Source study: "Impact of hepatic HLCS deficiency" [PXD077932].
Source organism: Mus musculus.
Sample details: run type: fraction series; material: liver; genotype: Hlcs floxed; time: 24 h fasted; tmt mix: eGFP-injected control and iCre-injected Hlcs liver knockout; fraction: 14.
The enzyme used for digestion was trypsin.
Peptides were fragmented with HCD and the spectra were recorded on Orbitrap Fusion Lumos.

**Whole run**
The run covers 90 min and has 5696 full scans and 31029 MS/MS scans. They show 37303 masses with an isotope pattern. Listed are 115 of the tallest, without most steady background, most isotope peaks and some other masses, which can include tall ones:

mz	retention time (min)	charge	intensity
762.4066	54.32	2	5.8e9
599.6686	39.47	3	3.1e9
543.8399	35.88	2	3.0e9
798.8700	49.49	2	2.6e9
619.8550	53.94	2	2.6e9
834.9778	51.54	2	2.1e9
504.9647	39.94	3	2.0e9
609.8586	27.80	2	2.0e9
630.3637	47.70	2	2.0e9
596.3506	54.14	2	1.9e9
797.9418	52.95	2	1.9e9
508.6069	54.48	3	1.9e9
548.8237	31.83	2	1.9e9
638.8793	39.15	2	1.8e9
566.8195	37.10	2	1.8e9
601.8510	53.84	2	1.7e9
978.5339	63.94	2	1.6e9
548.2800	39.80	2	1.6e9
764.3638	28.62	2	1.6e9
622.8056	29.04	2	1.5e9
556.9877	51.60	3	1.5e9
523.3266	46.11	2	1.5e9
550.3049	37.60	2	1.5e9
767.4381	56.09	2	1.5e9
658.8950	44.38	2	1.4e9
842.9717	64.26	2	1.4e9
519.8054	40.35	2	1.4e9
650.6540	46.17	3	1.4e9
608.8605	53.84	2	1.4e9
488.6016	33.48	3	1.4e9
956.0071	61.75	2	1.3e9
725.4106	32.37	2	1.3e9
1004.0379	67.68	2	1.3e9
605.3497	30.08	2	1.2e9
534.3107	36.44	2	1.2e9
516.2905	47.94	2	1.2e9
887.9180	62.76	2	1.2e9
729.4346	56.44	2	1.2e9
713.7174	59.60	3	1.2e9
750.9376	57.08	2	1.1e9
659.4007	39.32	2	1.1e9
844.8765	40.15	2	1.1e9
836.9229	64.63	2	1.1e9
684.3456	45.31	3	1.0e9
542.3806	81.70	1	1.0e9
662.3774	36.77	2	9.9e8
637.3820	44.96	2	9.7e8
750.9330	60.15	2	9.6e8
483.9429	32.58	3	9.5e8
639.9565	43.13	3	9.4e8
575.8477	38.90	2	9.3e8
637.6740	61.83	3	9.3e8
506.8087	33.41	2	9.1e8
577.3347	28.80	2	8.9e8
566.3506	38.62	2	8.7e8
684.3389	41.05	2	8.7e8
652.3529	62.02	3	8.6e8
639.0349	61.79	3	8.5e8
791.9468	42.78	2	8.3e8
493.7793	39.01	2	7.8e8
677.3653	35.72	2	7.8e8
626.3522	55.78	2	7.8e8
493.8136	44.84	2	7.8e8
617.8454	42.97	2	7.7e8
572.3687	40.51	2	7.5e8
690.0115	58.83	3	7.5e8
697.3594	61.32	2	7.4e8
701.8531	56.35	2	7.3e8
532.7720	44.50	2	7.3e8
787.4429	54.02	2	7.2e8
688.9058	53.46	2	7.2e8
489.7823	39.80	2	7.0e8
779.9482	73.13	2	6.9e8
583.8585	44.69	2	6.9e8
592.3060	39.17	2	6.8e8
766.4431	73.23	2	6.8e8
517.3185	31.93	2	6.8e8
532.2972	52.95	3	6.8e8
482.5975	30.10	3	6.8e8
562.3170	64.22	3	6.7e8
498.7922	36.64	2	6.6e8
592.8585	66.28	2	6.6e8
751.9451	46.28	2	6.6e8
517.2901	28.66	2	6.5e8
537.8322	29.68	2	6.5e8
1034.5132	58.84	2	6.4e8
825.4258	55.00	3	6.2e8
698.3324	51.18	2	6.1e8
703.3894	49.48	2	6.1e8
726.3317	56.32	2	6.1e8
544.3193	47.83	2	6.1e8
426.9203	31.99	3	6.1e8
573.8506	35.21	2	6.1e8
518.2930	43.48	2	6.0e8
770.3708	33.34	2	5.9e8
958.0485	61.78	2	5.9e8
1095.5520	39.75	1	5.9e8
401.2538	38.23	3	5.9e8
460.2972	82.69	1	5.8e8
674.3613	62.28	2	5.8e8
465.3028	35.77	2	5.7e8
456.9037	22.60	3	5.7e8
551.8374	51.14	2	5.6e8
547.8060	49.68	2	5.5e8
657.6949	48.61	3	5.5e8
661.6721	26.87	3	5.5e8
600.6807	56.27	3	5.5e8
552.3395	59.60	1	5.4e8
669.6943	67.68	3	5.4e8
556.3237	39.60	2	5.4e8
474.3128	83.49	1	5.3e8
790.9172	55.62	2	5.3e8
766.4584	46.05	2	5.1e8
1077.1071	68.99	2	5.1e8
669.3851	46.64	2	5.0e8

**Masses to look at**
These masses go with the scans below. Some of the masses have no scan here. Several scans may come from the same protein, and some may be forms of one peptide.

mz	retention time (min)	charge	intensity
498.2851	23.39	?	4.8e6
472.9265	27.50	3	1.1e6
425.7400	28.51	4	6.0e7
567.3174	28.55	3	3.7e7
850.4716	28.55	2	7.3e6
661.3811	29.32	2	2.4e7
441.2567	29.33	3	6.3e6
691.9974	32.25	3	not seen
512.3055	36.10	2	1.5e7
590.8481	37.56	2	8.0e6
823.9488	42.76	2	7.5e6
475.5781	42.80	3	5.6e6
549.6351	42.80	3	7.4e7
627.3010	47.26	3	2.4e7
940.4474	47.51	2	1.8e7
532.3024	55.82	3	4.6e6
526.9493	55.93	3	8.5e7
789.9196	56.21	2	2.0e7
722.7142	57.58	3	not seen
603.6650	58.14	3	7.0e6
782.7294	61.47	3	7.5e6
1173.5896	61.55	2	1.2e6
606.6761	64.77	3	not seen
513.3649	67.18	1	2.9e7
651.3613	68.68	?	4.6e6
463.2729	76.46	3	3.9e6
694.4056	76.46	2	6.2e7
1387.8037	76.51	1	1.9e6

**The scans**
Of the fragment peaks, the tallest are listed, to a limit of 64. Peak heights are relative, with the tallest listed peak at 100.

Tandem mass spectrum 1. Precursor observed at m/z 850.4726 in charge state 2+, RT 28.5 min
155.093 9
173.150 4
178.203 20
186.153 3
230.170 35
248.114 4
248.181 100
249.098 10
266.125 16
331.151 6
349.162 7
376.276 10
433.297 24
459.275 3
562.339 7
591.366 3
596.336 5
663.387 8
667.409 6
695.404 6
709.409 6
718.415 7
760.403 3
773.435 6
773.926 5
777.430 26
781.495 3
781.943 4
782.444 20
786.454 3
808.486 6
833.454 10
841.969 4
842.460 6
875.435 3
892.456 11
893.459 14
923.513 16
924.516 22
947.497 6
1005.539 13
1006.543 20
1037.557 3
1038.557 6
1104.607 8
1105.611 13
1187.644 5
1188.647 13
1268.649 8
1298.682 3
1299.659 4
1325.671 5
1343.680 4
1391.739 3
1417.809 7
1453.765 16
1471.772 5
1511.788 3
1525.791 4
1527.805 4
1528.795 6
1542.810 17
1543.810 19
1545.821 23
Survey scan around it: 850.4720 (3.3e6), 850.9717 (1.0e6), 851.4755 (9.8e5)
Interpreted peaks:
230.170  tag ion
777.430  y5
433.297  y2
923.513  b6
1005.539  y7
892.456  y6
376.276  y1
663.387  y4
1104.607  y8
562.339  y3
808.486  b5
667.409  a4
695.404  b4
596.336  b3
1187.644  y9-H2O
1037.557  b7
760.403  y5-NH3
875.435  y6-NH3
Likeliest peptide: [TMT6plex]-HQTVLDNTEGK[TMT6plex]
Chance of being right: 0.99
Alternative assignments: nothing close
Protein: Serotransferrin (Tf, Q921I1)

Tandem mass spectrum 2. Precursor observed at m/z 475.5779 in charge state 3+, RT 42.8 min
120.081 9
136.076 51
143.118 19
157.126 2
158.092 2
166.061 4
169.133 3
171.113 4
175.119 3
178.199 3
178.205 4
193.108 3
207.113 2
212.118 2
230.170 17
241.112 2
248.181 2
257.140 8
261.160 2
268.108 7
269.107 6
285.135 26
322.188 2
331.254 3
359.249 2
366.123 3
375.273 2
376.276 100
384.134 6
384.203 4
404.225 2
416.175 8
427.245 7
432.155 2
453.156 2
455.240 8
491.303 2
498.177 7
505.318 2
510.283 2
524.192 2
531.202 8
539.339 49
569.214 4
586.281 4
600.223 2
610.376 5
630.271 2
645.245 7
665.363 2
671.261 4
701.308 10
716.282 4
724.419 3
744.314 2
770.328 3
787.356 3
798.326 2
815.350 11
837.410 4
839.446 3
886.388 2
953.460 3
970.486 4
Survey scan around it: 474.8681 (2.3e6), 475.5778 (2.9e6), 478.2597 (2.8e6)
Interpreted peaks:
376.276  y1
136.076  immonium Y
539.339  y2
285.135  internal-FH
143.118  a2
230.170  tag ion
815.350  b7
701.308  b6
120.081  immonium F
257.140  internal-FH-CO
531.202  internal-FHMD
455.240  b4
416.175  internal-FHM
427.245  a4
498.177  internal-HMDN
269.107  internal-HM
384.134  internal-HMD
610.376  y3
586.281  b5
970.486  y6
384.203  internal-VFH
171.113  b2
839.446  y5
787.356  a7
724.419  y4
953.460  y6-NH3
359.249  y1-NH3
886.388  b8
798.326  b7-NH3
241.112  internal-HM-CO
432.155  internal-MDNA
Likeliest peptide: AVFHMDNAYK[TMT6plex]
Chance of being right: 0.99
Alternative assignments: nothing close
Protein: Xanthine dehydrogenase/oxidase (Xdh, Q00519)

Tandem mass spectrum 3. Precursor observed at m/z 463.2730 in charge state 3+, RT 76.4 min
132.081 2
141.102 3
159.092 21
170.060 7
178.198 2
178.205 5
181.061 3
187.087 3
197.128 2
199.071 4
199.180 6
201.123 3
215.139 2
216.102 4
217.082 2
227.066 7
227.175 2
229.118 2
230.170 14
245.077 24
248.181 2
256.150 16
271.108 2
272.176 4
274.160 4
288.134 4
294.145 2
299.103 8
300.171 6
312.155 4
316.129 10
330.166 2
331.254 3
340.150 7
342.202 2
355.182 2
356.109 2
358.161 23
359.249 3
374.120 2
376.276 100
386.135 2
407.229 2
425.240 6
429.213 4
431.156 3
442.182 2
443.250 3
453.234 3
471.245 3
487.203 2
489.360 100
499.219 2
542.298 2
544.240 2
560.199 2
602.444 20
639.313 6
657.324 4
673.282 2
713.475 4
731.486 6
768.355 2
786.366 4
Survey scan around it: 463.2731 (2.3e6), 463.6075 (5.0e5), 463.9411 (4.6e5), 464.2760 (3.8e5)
Interpreted peaks:
489.360  y2
376.276  y1
245.077  b2
358.161  b3
159.092  immonium W
602.444  y3
230.170  tag ion
316.129  internal-WE
340.150  b3-H2O
227.066  b2-H2O
731.486  y4
639.313  b5-H2O
300.171  internal-IW
199.180  internal-LI-CO
429.213  internal-IWE
713.475  y4-H2O
786.366  b6
657.324  b5
272.176  internal-IW-CO
288.134  internal-WE-CO
453.234  b4-H2O
471.245  b4
359.249  y1-NH3
443.250  a4
201.123  internal-DL-CO
229.118  internal-DL
217.082  a2
342.202  internal-DLI
768.355  b6-H2O
542.298  internal-LIWE
330.166  a3
227.175  internal-LI
Likeliest peptide: EDLIWEILK[TMT6plex]
Chance of being right: 0.99
Alternative assignments: nothing close
Protein: Serotransferrin (Tf, Q921I1)

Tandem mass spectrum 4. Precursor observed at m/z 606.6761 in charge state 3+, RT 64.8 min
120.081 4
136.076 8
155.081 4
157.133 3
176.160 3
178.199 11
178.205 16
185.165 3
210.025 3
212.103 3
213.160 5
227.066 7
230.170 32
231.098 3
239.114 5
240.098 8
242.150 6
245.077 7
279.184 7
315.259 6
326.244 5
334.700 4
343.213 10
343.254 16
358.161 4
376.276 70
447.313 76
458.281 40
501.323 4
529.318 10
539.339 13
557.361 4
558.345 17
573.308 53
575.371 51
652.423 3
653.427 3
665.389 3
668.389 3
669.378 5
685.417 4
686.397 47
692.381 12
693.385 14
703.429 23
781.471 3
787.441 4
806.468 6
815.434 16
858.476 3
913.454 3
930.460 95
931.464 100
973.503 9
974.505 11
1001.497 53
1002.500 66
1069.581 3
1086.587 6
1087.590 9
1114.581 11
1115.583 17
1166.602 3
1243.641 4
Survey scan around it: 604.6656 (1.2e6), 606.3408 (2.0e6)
Interpreted peaks:
447.313  y2
376.276  y1
575.371  y3
686.397  y4-NH3
230.170  tag ion
703.429  y4
558.345  y3-NH3
343.254  b1
529.318  b3
242.150  internal-LQ
315.259  a1
685.417  y4-H2O
501.323  a3
358.161  internal-DLE
557.361  y3-H2O
Likeliest peptide: [TMT6plex]-LADLEC[Carbamidomethyl]ALQQAK[TMT6plex]
Chance of being right: 0.98
Alternative assignments: nothing close

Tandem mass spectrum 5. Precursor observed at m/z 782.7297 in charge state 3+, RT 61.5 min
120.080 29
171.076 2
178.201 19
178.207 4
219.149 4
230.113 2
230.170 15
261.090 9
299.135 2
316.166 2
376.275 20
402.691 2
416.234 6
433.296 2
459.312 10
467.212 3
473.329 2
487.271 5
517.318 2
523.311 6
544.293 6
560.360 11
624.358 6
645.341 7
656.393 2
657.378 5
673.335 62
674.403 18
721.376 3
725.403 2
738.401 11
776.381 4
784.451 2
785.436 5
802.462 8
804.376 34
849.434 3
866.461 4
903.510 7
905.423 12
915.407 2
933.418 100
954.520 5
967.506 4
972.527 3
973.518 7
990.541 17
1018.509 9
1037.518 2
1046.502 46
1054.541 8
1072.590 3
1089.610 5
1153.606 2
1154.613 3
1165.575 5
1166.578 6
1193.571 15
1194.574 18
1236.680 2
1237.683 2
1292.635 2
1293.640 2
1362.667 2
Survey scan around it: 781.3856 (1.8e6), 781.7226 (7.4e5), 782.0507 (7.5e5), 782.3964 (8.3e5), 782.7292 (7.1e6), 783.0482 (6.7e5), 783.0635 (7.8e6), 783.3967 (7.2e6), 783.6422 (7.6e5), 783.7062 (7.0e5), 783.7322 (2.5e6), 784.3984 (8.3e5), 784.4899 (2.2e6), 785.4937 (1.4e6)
Interpreted peaks:
933.418  b7
673.335  b5
1046.502  b8
804.376  b6
120.080  immonium F
376.275  y1
1194.574  b9 M+1
674.403  y4-CH4SO
990.541  y7-CH4SO
1193.571  b9
230.170  tag ion
905.423  a7
560.360  y3-CH4SO
738.401  y4
459.312  y2-CH4SO
1018.509  a8
261.090  internal-EM
802.462  y5-CH4SO
1054.541  y7
903.510  y6-CH4SO
645.341  a5
544.293  b4
624.358  y3
523.311  y2
416.234  b2
1166.578  a9 M+1
1089.610  y8-CH4SO
487.271  b3
1165.575  a9
776.381  a6
967.506  y6
866.461  y5
721.376  y4-NH3
1154.613  y8 M+1
849.434  y5-NH3
1237.683  y9-CH4SO M+1
1293.640  b10 M+1
1292.635  b10
915.407  b7-H2O
230.113  internal-TQ
1153.606  y8
1236.680  y9-CH4SO
1037.518  y7-NH3
Likeliest peptide: [TMT6plex]-GEAGEMELFVSTQNTM[Oxidation]K[TMT6plex]
Chance of being right: 0.99
Alternative assignments: nothing close
Protein: Xanthine dehydrogenase/oxidase (Xdh, Q00519)

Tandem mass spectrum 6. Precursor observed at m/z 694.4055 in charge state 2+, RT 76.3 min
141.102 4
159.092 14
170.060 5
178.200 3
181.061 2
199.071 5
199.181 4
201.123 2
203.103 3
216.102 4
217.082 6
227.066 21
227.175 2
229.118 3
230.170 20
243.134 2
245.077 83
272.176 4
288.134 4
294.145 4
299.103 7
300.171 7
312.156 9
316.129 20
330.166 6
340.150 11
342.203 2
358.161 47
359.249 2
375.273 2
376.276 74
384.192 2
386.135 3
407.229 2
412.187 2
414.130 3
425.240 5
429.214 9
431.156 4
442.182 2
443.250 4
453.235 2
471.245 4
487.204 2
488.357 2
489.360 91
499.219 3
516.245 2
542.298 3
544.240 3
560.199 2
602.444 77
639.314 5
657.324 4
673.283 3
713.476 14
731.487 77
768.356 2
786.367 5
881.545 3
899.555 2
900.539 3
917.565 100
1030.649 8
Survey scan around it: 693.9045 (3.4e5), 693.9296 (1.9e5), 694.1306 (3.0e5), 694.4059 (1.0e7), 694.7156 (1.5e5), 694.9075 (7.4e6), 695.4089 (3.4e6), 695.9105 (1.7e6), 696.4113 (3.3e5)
Same neutral mass as scan 3, at another charge and at about the same time. Shared peaks include that scan's b3, b4, b5, b6, y1, y2, y3 and y4.
Interpreted peaks:
917.565  y5
489.360  y2
245.077  b2
731.487  y4
602.444  y3
376.276  y1
358.161  b3
227.066  b2-H2O
316.129  internal-WE
230.170  tag ion
159.092  immonium W
713.476  y4-H2O
340.150  b3-H2O
429.214  internal-IWE
1030.649  y6
300.171  internal-IW
217.082  a2
330.166  a3
639.314  b5-H2O
786.367  b6
199.181  internal-LI-CO
657.324  b5
471.245  b4
443.250  a4
272.176  internal-IW-CO
288.134  internal-WE-CO
229.118  internal-DL
900.539  y5-NH3
542.298  internal-LIWE
899.555  y5-H2O
453.235  b4-H2O
342.203  internal-DLI
201.123  internal-DL-CO
243.134  internal-EI
227.175  internal-LI
359.249  y1-NH3
768.356  b6-H2O
Likeliest peptide: EDLIWEILK[TMT6plex]
Chance of being right: 0.99
Alternative assignments: nothing close
Protein: Serotransferrin (Tf, Q921I1)

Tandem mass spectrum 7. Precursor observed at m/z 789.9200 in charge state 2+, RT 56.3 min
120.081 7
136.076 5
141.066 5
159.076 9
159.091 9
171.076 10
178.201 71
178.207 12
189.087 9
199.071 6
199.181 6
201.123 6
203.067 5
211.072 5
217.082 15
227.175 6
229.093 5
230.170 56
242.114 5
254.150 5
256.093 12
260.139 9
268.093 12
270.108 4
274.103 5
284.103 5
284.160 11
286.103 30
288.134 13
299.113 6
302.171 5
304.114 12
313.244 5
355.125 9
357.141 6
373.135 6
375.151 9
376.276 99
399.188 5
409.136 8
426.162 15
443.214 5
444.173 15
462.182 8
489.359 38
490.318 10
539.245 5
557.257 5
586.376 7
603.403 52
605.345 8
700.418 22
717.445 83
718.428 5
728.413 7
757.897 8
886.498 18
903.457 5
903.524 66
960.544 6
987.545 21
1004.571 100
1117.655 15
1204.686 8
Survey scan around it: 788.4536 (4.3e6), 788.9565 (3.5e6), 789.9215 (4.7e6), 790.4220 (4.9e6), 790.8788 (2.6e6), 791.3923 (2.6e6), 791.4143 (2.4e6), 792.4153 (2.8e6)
Interpreted peaks:
1004.571  y6
376.276  y1
717.445  y4
903.524  y5
230.170  tag ion
603.403  y3
489.359  y2
286.103  internal-SDT-H2O
700.418  y4-NH3
987.545  y6-NH3
886.498  y5-NH3
444.173  b5-H2O
1117.655  y7
217.082  internal-DT
288.134  internal-TW
256.093  b3-H2O
304.114  internal-SDT
284.160  internal-TSI-H2O
171.076  internal-TS-H2O
159.091  immonium W
375.151  b4
260.139  internal-TW-CO
189.087  internal-TS
159.076  b2
1204.686  y8
462.182  b5
586.376  y3-NH3
357.141  b4-H2O
201.123  internal-SI
199.071  internal-DT-H2O
302.171  internal-TSI
229.093  internal-NN
274.103  b3
141.066  b2-H2O
557.257  b6-H2O
203.067  internal-SD
Likeliest peptide: ASDTSITWNNLK[TMT6plex]
Chance of being right: 0.99
Alternative assignments: nothing close
Protein: Serotransferrin (Tf, Q921I1)

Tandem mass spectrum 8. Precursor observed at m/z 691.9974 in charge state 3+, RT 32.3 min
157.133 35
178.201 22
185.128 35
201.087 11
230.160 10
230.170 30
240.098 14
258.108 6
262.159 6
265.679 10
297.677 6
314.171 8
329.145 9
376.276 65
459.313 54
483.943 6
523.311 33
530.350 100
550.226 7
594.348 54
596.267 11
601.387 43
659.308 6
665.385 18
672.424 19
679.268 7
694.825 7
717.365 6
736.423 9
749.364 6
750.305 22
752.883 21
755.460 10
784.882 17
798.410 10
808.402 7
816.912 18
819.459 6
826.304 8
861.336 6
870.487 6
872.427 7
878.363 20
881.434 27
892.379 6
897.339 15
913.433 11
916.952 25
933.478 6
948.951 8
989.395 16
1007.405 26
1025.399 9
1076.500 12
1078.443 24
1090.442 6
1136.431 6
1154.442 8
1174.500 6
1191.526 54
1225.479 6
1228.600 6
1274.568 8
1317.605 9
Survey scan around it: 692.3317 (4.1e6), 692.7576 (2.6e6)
Interpreted peaks:
530.350  y3-CH4SO
376.276  y1
459.313  y2-CH4SO
594.348  y3
1191.526  b10
185.128  b2
157.133  a2
523.311  y2
230.170  tag ion
1076.500  b9
596.267  b10²⁺
265.679  y3-CH4SO²⁺
798.410  b7
230.160  y2-CH4SO²⁺
329.145  internal-AEQ
314.171  b3
550.226  internal-RYDD
262.159  y2²⁺
819.459  y6-CH4SO
1174.500  b10-NH3
297.677  y3²⁺
Likeliest peptide: LAEQAERYDDMASAM[Oxidation]K[TMT6plex]
Chance of being right: 0.95
Alternative assignments: nothing close
Protein: 14-3-3 protein eta (Ywhah, P68510)

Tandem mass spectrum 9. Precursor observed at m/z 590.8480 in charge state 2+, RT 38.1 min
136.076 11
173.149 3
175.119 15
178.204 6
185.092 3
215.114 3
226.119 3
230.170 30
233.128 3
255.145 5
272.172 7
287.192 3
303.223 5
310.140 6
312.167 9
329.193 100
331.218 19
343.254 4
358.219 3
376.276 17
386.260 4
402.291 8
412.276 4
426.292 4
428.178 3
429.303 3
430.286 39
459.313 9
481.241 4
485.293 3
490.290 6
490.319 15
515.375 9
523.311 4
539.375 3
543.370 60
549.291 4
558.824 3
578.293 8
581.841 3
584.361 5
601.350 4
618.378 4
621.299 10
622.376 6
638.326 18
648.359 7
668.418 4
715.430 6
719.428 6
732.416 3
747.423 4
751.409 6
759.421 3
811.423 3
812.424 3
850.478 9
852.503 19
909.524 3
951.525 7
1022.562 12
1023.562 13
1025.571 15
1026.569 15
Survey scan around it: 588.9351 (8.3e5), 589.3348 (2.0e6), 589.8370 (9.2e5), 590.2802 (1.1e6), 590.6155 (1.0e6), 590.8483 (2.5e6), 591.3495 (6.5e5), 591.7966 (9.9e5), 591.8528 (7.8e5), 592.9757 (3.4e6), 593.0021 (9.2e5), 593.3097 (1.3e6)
Interpreted peaks:
329.193  y3
543.370  b3
430.286  b2
230.170  tag ion
331.218  b1
852.503  b6
638.326  y6
175.119  y1
621.299  y6-NH3
312.167  y3-NH3
850.478  y8
515.375  a3
402.291  a2
272.172  y2
751.409  y7
310.140  internal-PPD
303.223  a1
255.145  y2-NH3
412.276  b2-H2O
909.524  b7
581.841  p-H2O²⁺
Likeliest peptide: [TMT6plex]-TVLPPDGPR
Chance of being right: 0.99
Alternative assignments: nothing close
Protein: Serotransferrin (Tf, Q921I1)

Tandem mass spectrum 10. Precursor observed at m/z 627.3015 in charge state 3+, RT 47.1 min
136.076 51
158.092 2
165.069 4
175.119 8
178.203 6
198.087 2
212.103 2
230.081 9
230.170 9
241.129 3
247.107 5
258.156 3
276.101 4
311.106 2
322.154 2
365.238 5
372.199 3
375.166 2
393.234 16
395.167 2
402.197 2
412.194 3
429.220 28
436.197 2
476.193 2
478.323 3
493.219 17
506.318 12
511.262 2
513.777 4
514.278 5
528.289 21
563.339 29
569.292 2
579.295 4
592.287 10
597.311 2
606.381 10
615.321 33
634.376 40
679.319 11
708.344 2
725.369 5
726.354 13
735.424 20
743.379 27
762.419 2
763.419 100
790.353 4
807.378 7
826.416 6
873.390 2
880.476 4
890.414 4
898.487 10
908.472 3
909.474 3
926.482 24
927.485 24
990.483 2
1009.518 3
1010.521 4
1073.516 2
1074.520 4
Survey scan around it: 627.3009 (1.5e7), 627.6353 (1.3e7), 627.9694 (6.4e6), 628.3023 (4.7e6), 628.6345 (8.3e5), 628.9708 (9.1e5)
Interpreted peaks:
763.419  b5
136.076  immonium Y
634.376  b4
615.321  y6-CH4SO
563.339  b3
429.220  y4-CH4SO
743.379  y7-CH4SO
927.485  b6 M+1
926.482  b6
528.289  y5-CH4SO
735.424  a5
493.219  y4
393.234  b1
506.318  b2
679.319  y6
592.287  y5
606.381  a4
898.487  a6
230.170  tag ion
175.119  y1
807.378  y7
365.238  a1
890.414  y8-CH4SO
276.101  internal-M[Oxidation]Q
1010.521  b7-CH4SO M+1
790.353  y7-NH3
1009.518  b7-CH4SO
372.199  y3-CH4SO
908.472  b6-H2O
478.323  a2
258.156  y2-CH4SO
476.193  y4-NH3
1073.516  b7
311.106  internal-YM[Oxidation]
322.154  y2
158.092  y1-NH3
436.197  y3
Likeliest peptide: [TMT6plex]-YLGAEYM[Oxidation]QSVGNM[Oxidation]R
Chance of being right: 0.99
Alternative assignments: nothing close
Protein: Serotransferrin (Tf, Q921I1)

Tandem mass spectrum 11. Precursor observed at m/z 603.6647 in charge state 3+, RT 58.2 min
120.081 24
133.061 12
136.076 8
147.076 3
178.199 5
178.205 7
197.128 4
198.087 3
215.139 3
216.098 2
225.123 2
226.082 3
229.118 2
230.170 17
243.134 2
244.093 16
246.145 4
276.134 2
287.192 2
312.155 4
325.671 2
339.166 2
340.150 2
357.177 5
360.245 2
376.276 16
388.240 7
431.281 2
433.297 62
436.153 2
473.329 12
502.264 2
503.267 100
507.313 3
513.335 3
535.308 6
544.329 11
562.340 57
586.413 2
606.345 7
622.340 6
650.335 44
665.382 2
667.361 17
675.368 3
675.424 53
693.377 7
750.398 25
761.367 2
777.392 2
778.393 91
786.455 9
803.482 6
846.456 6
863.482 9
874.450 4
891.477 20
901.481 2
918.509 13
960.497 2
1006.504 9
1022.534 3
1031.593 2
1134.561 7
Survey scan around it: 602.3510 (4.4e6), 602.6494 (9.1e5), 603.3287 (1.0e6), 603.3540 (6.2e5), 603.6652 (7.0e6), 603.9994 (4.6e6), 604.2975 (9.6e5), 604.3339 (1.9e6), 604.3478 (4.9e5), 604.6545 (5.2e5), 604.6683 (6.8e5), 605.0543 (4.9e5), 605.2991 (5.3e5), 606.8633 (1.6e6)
Interpreted peaks:
503.267  b3
778.393  b5
433.297  y2
562.340  y3
675.424  y4
650.335  b4
750.398  a5
120.081  immonium F
891.477  b6
230.170  tag ion
376.276  y1
244.093  internal-N[Deamidated]Q
918.509  y6
544.329  y3-H2O
1006.504  b7
863.482  a6
786.455  y5-NH3
388.240  b2
1134.561  b8
803.482  y5
622.340  a4
357.177  internal-QLN[Deamidated]
874.450  b6-NH3
215.139  internal-LE-CO
1031.593  y7
229.118  internal-LN[Deamidated]
761.367  b5-NH3
243.134  internal-LE
901.481  y6-NH3
287.192  b1
225.123  internal-LE-H2O
276.134  internal-FQ
216.098  internal-N[Deamidated]Q-CO
360.245  a2
Likeliest peptide: [TMT6plex]-GTDFQLN[Deamidated]QLEGK[TMT6plex]
Chance of being right: 0.99
Alternative assignments: nothing close
Protein: Serotransferrin (Tf, Q921I1)

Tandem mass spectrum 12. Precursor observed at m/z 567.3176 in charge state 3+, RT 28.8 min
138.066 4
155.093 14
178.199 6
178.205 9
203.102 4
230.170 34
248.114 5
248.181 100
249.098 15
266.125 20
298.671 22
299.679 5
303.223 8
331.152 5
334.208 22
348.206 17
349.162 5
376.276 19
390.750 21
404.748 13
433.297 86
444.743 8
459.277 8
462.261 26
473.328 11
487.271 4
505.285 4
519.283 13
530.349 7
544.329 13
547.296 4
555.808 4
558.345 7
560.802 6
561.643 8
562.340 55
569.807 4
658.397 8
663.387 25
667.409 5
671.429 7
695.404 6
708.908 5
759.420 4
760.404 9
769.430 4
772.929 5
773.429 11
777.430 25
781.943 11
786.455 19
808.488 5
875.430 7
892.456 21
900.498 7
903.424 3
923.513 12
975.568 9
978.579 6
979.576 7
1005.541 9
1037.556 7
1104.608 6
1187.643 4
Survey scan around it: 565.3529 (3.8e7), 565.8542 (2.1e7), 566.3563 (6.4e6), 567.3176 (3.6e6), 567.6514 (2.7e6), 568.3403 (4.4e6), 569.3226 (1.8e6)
The same neutral mass as scan 1, at another charge and at about the same time. Shared peaks include that scan's y1, y2, y3, y4, y5, y6, y7 and y8.
Interpreted peaks:
433.297  y2
562.340  y3
230.170  tag ion
462.261  b6²⁺
777.430  y5
663.387  y4
298.671  b3²⁺
892.456  y6
376.276  y1
348.206  b4²⁺
519.283  b7²⁺
544.329  y3-H2O
404.748  b5²⁺
923.513  b6
760.404  y5-NH3
1005.541  y7
561.643  p-NH3³⁺
1037.556  b7
875.430  y6-NH3
695.404  b4
560.802  b8-H2O²⁺
1104.608  y8
808.488  b5
667.409  a4
759.420  y5-H2O
569.807  b8²⁺
1187.643  y9-H2O
Likeliest peptide: [TMT6plex]-HQTVLDNTEGK[TMT6plex]
Chance of being right: 0.99
Alternative assignments: nothing close
Protein: Serotransferrin (Tf, Q921I1)

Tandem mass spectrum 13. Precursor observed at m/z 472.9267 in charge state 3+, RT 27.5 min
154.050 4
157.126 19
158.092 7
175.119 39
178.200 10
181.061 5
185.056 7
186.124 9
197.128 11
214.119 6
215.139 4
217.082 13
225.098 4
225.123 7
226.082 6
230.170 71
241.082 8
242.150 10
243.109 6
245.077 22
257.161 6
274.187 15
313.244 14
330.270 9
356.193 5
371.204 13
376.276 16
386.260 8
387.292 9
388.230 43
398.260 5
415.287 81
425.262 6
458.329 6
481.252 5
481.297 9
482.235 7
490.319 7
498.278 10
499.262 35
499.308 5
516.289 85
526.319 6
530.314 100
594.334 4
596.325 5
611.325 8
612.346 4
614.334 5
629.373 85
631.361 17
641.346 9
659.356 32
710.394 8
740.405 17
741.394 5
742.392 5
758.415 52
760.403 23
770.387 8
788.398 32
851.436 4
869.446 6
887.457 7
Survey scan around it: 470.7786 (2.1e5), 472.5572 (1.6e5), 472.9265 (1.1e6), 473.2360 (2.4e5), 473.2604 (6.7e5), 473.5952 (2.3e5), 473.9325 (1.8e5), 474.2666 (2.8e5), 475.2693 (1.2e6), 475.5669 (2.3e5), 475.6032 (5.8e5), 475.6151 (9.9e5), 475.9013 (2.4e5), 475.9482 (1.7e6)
Interpreted peaks:
530.314  b3
629.373  y5
516.289  y4
415.287  b2
230.170  tag ion
758.415  y6
388.230  y3
175.119  y1
499.262  y4-NH3
788.398  b5
659.356  b4
760.403  a5
245.077  internal-DE
631.361  a4
740.405  y6-H2O
274.187  y2
371.204  y3-NH3
217.082  internal-DE-CO
242.150  internal-LQ
498.278  y4-H2O
387.292  a2
641.346  b4-H2O
186.124  internal-NV-CO
770.387  b5-H2O
887.457  y7
158.092  y1-NH3
214.119  internal-NV
869.446  y7-H2O
243.109  internal-QN
257.161  y2-NH3
741.394  y6-NH3
356.193  internal-LQN
398.260  b2-NH3
612.346  y5-NH3
Likeliest peptide: GK[TMT6plex]DEELQNVR
Chance of being right: 0.99
Alternative assignments: nothing close
Protein: GRIP1-associated protein 1 (Gripap1, Q8VD04)

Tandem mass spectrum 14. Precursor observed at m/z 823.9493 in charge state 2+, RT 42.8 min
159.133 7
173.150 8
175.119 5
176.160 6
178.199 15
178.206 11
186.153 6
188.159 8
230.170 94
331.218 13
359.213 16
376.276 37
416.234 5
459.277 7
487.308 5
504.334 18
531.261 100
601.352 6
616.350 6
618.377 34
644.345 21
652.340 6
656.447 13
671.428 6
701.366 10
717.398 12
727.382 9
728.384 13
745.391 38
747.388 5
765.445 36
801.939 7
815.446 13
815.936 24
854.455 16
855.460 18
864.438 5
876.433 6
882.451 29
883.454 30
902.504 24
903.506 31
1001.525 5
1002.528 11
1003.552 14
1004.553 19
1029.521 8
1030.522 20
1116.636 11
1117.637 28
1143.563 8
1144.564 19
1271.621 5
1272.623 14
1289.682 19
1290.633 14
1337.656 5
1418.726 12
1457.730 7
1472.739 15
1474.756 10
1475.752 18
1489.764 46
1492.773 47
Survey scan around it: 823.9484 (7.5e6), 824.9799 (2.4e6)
Interpreted peaks:
531.261  b3
230.170  tag ion
745.391  b5
376.276  y1
765.445  y4
618.377  y3
883.454  b6 M+1
882.451  b6
902.504  y5
644.345  b4
504.334  y2
359.213  b1
854.455  a6
1003.552  y6
331.218  a1
717.398  a5
1116.636  y7
727.382  b5-H2O
1143.563  b8
1029.521  b7
601.352  y3-NH3
616.350  a4
864.438  b6-H2O
1001.525  a7
1271.621  b9
487.308  y2-NH3
416.234  b2
Likeliest peptide: [TMT6plex]-EGDLTHFNQK[TMT6plex]
Chance of being right: 0.99
Alternative assignments: nothing close
Protein: Xanthine dehydrogenase/oxidase (Xdh, Q00519)

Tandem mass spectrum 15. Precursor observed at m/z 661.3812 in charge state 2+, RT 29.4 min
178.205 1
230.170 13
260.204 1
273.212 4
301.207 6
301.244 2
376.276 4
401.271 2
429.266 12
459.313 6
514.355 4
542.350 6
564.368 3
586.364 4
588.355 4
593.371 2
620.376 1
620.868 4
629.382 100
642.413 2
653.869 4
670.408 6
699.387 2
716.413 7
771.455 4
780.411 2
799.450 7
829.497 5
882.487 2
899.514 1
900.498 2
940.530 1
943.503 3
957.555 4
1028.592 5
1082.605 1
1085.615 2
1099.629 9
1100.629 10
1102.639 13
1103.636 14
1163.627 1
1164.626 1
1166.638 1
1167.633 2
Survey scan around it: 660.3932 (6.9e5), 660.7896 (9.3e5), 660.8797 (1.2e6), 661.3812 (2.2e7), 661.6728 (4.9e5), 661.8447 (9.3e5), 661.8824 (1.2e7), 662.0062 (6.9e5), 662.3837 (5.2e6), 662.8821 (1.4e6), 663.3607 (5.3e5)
Interpreted peaks:
629.382  p-CH4SO²⁺
230.170  tag ion
429.266  b2
799.450  b5
716.413  y4-CH4SO
542.350  b3
301.207  b1
670.408  b4
459.313  y2-CH4SO
829.497  y5-CH4SO
273.212  a1
771.455  a5
588.355  y3-CH4SO
514.355  a3
957.555  y6-CH4SO
376.276  y1
882.487  b6-CH4SO
642.413  a4
401.271  a2
780.411  y4
Likeliest peptide: [TMT6plex]-AQIQEM[Oxidation]K[TMT6plex]
Chance of being right: 0.90
Alternative assignments: [TMT6plex]-AQLQEM[Oxidation]K[TMT6plex] [0.10]
The I/L forms fit the peaks equally well.
Protein: Coiled-coil domain-containing protein 25 (Ccdc25, Q78PG9)

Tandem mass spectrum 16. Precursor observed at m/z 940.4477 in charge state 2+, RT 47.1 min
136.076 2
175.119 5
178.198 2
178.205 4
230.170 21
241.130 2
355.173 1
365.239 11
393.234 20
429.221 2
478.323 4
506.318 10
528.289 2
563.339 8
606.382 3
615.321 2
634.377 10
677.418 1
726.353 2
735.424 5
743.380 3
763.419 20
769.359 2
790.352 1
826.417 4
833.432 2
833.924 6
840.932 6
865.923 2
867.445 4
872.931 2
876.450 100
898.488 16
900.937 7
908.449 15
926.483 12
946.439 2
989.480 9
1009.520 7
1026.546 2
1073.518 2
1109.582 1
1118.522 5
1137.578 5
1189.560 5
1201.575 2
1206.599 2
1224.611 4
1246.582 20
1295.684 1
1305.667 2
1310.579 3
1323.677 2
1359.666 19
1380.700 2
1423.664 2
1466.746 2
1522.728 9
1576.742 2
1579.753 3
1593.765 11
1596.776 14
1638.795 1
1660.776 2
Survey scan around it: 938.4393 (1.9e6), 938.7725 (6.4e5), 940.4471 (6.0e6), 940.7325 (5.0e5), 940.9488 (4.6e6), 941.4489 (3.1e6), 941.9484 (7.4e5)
The same neutral mass as scan 10, at another charge and at about the same time. The peaks in common include scan 10's b1, b2, b3, b4, b5, b6, b7 and y1.
Interpreted peaks:
230.170  tag ion
393.234  b1
763.419  b5
898.488  a6
908.449  p-CH4SO²⁺
926.483  b6
365.239  a1
506.318  b2
634.377  b4
563.339  b3
1009.520  b7-CH4SO
735.424  a5
1137.578  b8-CH4SO
175.119  y1
1224.611  b9-CH4SO
478.323  a2
743.380  y7-CH4SO
1310.579  y12-CH4SO
606.382  a4
429.221  y4-CH4SO
528.289  y5-CH4SO
1073.518  b7
1380.700  b11-CH4SO
1323.677  b10-CH4SO
615.321  y6-CH4SO
1423.664  y13-CH4SO
136.076  immonium Y
1201.575  b8
790.352  y7-NH3
Likeliest peptide: [TMT6plex]-YLGAEYM[Oxidation]QSVGNM[Oxidation]R
Chance of being right: 0.99
Alternative assignments: nothing close
Protein: Serotransferrin (Tf, Q921I1)

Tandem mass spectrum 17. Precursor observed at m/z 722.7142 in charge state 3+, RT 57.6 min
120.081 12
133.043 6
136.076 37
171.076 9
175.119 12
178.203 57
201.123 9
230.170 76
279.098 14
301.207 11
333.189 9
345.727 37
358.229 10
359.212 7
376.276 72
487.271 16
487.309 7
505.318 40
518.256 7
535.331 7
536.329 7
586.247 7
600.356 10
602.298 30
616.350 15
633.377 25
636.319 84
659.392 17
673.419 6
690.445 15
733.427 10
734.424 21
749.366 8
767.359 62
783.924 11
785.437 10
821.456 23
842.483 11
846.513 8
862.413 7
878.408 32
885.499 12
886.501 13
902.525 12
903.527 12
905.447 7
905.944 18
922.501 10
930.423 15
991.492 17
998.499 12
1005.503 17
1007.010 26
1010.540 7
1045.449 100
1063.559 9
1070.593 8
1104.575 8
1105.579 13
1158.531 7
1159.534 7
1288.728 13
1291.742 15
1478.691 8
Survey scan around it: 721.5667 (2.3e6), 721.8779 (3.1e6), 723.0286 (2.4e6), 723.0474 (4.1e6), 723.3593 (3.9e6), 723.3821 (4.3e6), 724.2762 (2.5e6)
Interpreted peaks:
230.170  tag ion
376.276  y1
345.727  y4²⁺
878.408  b5
602.298  b3
991.492  b6
487.271  b2
690.445  y4
1288.728  y9
886.501  y6-NH3 M+1
885.499  y6-NH3
120.081  immonium F
903.527  y6 M+1
902.525  y6
358.229  b1
749.366  b4
1104.575  b7
673.419  y4-NH3
133.043  immonium C(cam)
Likeliest peptide: [TMT6plex]-QEDFELLC[Carbamidomethyl]PDGTRK[TMT6plex]
Chance of being right: 0.99
Alternative assignments: nothing close
Protein: Serotransferrin (Tf, Q921I1)

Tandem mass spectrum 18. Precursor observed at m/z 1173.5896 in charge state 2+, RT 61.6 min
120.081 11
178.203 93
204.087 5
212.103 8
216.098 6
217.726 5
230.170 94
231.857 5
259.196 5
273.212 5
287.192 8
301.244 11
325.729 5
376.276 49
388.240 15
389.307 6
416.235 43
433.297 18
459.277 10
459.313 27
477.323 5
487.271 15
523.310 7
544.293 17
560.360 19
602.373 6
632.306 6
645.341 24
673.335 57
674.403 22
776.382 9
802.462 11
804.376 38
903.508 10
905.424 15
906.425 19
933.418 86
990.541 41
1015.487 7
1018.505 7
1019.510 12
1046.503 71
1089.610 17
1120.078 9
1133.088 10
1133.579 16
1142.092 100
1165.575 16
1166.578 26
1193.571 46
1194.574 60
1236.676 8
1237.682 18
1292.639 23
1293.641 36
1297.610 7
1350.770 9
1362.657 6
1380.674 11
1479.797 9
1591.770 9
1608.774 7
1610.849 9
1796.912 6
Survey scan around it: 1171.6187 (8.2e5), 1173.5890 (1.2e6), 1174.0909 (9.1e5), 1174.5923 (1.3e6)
Same neutral mass as scan 5, in a different charge state and at about the same time. The peaks in common include scan 5's b5, b6, b7, b8, b9, b10, y1 and y2.
Interpreted peaks:
230.170  tag ion
933.418  b7
1046.503  b8
1194.574  b9 M+1
673.335  b5
376.276  y1
1193.571  b9
416.235  b2
990.541  y7-CH4SO
804.376  b6
1293.641  b10 M+1
459.313  y2-CH4SO
645.341  a5
1292.639  b10
674.403  y4-CH4SO
560.360  y3-CH4SO
1089.610  y8-CH4SO
544.293  b4
1165.575  a9
388.240  a2
905.424  a7
487.271  b3
120.081  immonium F
802.462  y5-CH4SO
903.508  y6-CH4SO
459.277  a3
776.382  a6
287.192  b1
1236.676  y9-CH4SO
1608.774  b13
1018.505  a8
523.310  y2
259.196  a1
Likeliest peptide: [TMT6plex]-GEAGEMELFVSTQNTM[Oxidation]K[TMT6plex]
Chance of being right: 0.99
Alternative assignments: nothing close
Protein: Xanthine dehydrogenase/oxidase (Xdh, Q00519)

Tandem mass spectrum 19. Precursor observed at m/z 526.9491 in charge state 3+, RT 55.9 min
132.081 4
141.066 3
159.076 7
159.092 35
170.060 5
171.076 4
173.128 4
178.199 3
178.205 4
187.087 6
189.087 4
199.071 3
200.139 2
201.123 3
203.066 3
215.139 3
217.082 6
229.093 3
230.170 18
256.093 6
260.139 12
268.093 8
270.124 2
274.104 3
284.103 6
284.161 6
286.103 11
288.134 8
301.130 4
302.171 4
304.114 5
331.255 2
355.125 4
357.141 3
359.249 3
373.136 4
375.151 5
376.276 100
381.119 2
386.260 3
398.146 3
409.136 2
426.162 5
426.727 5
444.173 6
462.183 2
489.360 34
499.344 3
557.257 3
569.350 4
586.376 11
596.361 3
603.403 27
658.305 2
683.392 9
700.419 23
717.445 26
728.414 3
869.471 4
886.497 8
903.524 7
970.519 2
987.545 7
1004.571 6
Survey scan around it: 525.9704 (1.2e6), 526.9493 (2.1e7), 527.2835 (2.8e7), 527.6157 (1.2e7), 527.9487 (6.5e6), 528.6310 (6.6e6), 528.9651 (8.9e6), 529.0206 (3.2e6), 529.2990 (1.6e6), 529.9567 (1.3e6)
Same neutral mass as scan 7, in a different charge state and at about the same time. Shared peaks include that scan's b4, b5, y1, y2, y3, y4, y5 and y6.
Interpreted peaks:
376.276  y1
159.092  immonium W
489.360  y2
603.403  y3
717.445  y4
700.419  y4-NH3
230.170  tag ion
260.139  internal-TW-CO
286.103  internal-SDT-H2O
586.376  y3-NH3
288.134  internal-TW
886.497  y5-NH3
987.545  y6-NH3
903.524  y5
159.076  b2
256.093  b3-H2O
284.161  internal-TSI-H2O
444.173  b5-H2O
1004.571  y6
217.082  internal-DT
304.114  internal-SDT
375.151  b4
173.128  internal-SI-CO
171.076  internal-TS-H2O
302.171  internal-TSI
189.087  internal-TS
301.130  internal-WN
357.141  b4-H2O
141.066  b2-H2O
203.066  internal-SD
229.093  internal-NN
557.257  b6-H2O
201.123  internal-SI
274.104  b3
199.071  internal-DT-H2O
359.249  y1-NH3
215.139  internal-IT
270.124  internal-TW-H2O
462.183  b5
658.305  b7-H2O
Likeliest peptide: ASDTSITWNNLK[TMT6plex]
Chance of being right: 0.99
Alternative assignments: nothing close
Protein: Serotransferrin (Tf, Q921I1)

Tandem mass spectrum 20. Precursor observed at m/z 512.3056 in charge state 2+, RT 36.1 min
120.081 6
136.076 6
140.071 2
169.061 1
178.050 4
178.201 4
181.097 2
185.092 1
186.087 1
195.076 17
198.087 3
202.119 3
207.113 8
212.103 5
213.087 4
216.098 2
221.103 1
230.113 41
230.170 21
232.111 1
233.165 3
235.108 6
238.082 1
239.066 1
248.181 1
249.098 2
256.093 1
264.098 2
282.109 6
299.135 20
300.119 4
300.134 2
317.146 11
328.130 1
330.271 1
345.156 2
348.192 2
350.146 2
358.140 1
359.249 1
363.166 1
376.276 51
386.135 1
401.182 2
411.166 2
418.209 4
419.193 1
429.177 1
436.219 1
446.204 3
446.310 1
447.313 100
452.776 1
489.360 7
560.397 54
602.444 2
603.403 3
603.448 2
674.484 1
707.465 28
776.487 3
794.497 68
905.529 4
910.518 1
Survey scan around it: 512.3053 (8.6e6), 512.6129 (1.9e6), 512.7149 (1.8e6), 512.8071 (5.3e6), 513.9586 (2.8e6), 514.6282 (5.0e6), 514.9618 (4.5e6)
Interpreted peaks:
447.313  y2
794.497  y5
560.397  y3
376.276  y1
230.113  b2
707.465  y4
230.170  tag ion
299.135  b3-H2O
317.146  b3
207.113  internal-SF-CO
235.108  internal-SF
120.081  immonium F
212.103  b2-H2O
300.119  b3-NH3
213.087  b2-NH3
905.529  y6-NH3
202.119  a2
446.204  b4-H2O
198.087  internal-QS-H2O
776.487  y5-H2O
216.098  internal-QS
348.192  internal-SFI
345.156  internal-QSF-H2O
359.249  y1-NH3
363.166  internal-QSF
452.776  y6-H2O²⁺
Likeliest peptide: TQSFIAK[TMT6plex]
Chance of being right: 0.99
Alternative assignments: nothing close
Protein: Xanthine dehydrogenase/oxidase (Xdh, Q00519)

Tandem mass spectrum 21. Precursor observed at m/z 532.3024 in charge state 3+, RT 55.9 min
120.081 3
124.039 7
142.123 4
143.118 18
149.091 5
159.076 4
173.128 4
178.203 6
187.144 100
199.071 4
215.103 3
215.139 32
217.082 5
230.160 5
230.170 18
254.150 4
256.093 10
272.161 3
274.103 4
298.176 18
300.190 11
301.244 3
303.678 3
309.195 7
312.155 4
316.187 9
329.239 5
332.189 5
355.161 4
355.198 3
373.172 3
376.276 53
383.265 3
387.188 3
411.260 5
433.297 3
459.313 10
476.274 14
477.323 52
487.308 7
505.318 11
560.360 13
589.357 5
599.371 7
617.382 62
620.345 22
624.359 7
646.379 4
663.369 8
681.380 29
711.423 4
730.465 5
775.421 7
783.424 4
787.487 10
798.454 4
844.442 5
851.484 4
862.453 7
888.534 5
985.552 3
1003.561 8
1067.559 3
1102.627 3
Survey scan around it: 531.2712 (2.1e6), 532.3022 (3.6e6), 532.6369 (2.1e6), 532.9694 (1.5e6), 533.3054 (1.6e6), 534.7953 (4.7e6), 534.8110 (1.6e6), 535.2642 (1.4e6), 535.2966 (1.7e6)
Interpreted peaks:
187.144  a2
617.382  y4-CH4SO
376.276  y1
477.323  y2
215.139  b2
681.380  y4
298.176  b3-H2O
230.170  tag ion
560.360  y3-CH4SO
787.487  y6-CH4SO
256.093  internal-DTG-H2O
459.313  y2-H2O
316.187  b3
1003.561  y8-CH4SO
663.369  y4-H2O
624.359  y3
730.465  y5-CH4SO
230.160  y2-H2O²⁺
411.260  b4-H2O
888.534  y7-CH4SO
332.189  y4-H2O²⁺
217.082  internal-DT
851.484  y6
274.103  internal-DTG
159.076  internal-TG
254.150  internal-TGI-H2O
199.071  internal-DT-H2O
783.424  b8-H2O
303.678  y3-H2O²⁺
1102.627  y9-CH4SO
387.188  internal-DTGI
215.103  internal-VD
1067.559  y8
272.161  internal-TGI
373.172  internal-VDTG
Likeliest peptide: TLTIVDTGIGM[Oxidation]TK[TMT6plex]
Chance of being right: 0.50
Alternative assignments: TLTLVDTGIGM[Oxidation]TK[TMT6plex] [0.50]
The I/L forms fit the peaks equally well.
Protein: Heat shock protein HSP 90-alpha (Hsp90aa1, P07901) (or a close relative)

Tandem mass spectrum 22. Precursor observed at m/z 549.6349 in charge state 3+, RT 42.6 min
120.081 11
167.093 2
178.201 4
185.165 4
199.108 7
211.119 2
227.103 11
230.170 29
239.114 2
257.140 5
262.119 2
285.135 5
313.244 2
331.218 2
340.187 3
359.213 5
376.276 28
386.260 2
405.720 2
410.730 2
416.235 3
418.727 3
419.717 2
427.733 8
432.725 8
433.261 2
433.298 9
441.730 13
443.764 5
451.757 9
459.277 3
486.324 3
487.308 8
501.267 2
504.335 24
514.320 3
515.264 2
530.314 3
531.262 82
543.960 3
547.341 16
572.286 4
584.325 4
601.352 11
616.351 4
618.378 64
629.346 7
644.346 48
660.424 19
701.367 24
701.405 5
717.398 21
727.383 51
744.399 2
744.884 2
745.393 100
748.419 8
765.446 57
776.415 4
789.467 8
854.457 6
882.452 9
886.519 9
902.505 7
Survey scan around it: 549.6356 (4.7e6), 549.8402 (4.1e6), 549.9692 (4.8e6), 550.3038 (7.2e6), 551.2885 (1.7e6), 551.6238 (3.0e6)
The same neutral mass as scan 14, at another charge and at about the same time. Recurring here: scan 14's b4, b5, b6, y1, y2, y3, y4 and y5.
Interpreted peaks:
745.393  b5
531.262  b3
618.378  y3
765.446  y4
727.383  b5-H2O
644.346  b4
230.170  tag ion
376.276  y1
504.335  y2
717.398  a5
441.730  b6²⁺
601.352  y3-NH3
120.081  immonium F
882.452  b6
451.757  y5²⁺
487.308  y2-NH3
432.725  b6-H2O²⁺
748.419  y4-NH3
902.505  y5
854.457  a6
257.140  internal-HF-CO
285.135  internal-HF
359.213  b1
616.351  a4
572.286  b8²⁺
486.324  y2-H2O
416.235  b2
543.960  p-NH3³⁺
239.114  internal-TH
515.264  b7²⁺
331.218  a1
211.119  internal-TH-CO
262.119  internal-FN
Likeliest peptide: [TMT6plex]-EGDLTHFNQK[TMT6plex]
Chance of being right: 0.99
Alternative assignments: nothing close
Protein: Xanthine dehydrogenase/oxidase (Xdh, Q00519)

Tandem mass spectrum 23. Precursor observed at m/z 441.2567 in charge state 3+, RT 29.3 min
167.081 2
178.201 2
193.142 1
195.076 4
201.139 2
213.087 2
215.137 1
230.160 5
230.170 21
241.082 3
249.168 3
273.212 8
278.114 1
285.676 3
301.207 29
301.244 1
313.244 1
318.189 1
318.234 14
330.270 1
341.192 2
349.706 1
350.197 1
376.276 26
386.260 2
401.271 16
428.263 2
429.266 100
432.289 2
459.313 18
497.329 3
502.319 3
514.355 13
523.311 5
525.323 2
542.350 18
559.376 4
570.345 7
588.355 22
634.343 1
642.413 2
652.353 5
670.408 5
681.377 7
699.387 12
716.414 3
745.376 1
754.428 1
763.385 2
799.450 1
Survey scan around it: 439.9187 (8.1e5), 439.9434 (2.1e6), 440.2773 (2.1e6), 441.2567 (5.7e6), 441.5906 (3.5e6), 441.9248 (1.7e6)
The same neutral mass as scan 15, in a different charge state and at about the same time. Recurring here: scan 15's b1, b2, b3, b4, b5 and y1.
Interpreted peaks:
429.266  b2
301.207  b1
376.276  y1
588.355  y3-CH4SO
230.170  tag ion
542.350  b3
459.313  y2-CH4SO
401.271  a2
514.355  a3
273.212  a1
670.408  b4
523.311  y2
652.353  y3
716.414  y4-CH4SO
525.323  b3-NH3
642.413  a4
341.192  y6³⁺
763.385  y4-NH3
799.450  b5
634.343  y3-H2O
Likeliest peptide: [TMT6plex]-AQIQEM[Oxidation]K[TMT6plex]
Chance of being right: 0.90
Alternative assignments: [TMT6plex]-AQLQEM[Oxidation]K[TMT6plex] [0.10]
The I/L forms fit the peaks equally well.
Protein: Coiled-coil domain-containing protein 25 (Ccdc25, Q78PG9)

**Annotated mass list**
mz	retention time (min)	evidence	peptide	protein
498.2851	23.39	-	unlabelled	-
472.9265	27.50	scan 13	GK[TMT6plex]DEELQNVR	Gripap1
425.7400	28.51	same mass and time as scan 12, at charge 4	[TMT6plex]-HQTVLDNTEGK[TMT6plex]	Tf
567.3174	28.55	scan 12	[TMT6plex]-HQTVLDNTEGK[TMT6plex]	Tf
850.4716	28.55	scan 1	[TMT6plex]-HQTVLDNTEGK[TMT6plex]	Tf
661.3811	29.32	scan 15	[TMT6plex]-AQIQEM[Oxidation]K[TMT6plex]	Ccdc25
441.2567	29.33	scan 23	[TMT6plex]-AQIQEM[Oxidation]K[TMT6plex]	Ccdc25
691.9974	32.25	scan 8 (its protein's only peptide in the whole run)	LAEQAERYDDMASAM[Oxidation]K[TMT6plex]	Ywhah (rests on one peptide)
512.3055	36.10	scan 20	TQSFIAK[TMT6plex]	Xdh
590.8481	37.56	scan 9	[TMT6plex]-TVLPPDGPR	Tf
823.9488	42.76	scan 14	[TMT6plex]-EGDLTHFNQK[TMT6plex]	Xdh
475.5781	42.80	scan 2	AVFHMDNAYK[TMT6plex]	Xdh
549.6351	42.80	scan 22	[TMT6plex]-EGDLTHFNQK[TMT6plex]	Xdh
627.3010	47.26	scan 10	[TMT6plex]-YLGAEYM[Oxidation]QSVGNM[Oxidation]R	Tf
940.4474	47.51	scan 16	[TMT6plex]-YLGAEYM[Oxidation]QSVGNM[Oxidation]R	Tf
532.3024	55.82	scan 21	TLTIVDTGIGM[Oxidation]TK[TMT6plex] (I or L uncertain)	Hsp90aa1 (or a close relative)
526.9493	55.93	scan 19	ASDTSITWNNLK[TMT6plex]	Tf
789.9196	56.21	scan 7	ASDTSITWNNLK[TMT6plex]	Tf
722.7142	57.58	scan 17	[TMT6plex]-QEDFELLC[Carbamidomethyl]PDGTRK[TMT6plex]	Tf
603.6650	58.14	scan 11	[TMT6plex]-GTDFQLN[Deamidated]QLEGK[TMT6plex]	Tf
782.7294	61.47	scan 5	[TMT6plex]-GEAGEMELFVSTQNTM[Oxidation]K[TMT6plex]	Xdh
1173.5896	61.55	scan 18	[TMT6plex]-GEAGEMELFVSTQNTM[Oxidation]K[TMT6plex]	Xdh
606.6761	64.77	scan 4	[TMT6plex]-LADLEC[Carbamidomethyl]ALQQAK[TMT6plex]	-
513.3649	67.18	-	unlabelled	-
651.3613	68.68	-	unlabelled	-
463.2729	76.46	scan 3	EDLIWEILK[TMT6plex]	Tf
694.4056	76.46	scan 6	EDLIWEILK[TMT6plex]	Tf
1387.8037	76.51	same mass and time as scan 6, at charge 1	EDLIWEILK[TMT6plex]	Tf

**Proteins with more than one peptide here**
- Scans 1, 3, 6, 7, 9, 10, 11, 12, 16, 17 and 19: 7 peptides of Serotransferrin (Tf, Q921I1). These scans cover residues 47-55, 123-134, 279-287, 456-467, 555-565, 576-589 and 668-681 of its 697 residues.
- Scans 2, 5, 14, 18, 20 and 22: 4 peptides of Xanthine dehydrogenase/oxidase (Xdh, Q00519). These scans cover residues 758-781, 884-893 and 952-961 of its 1335 residues.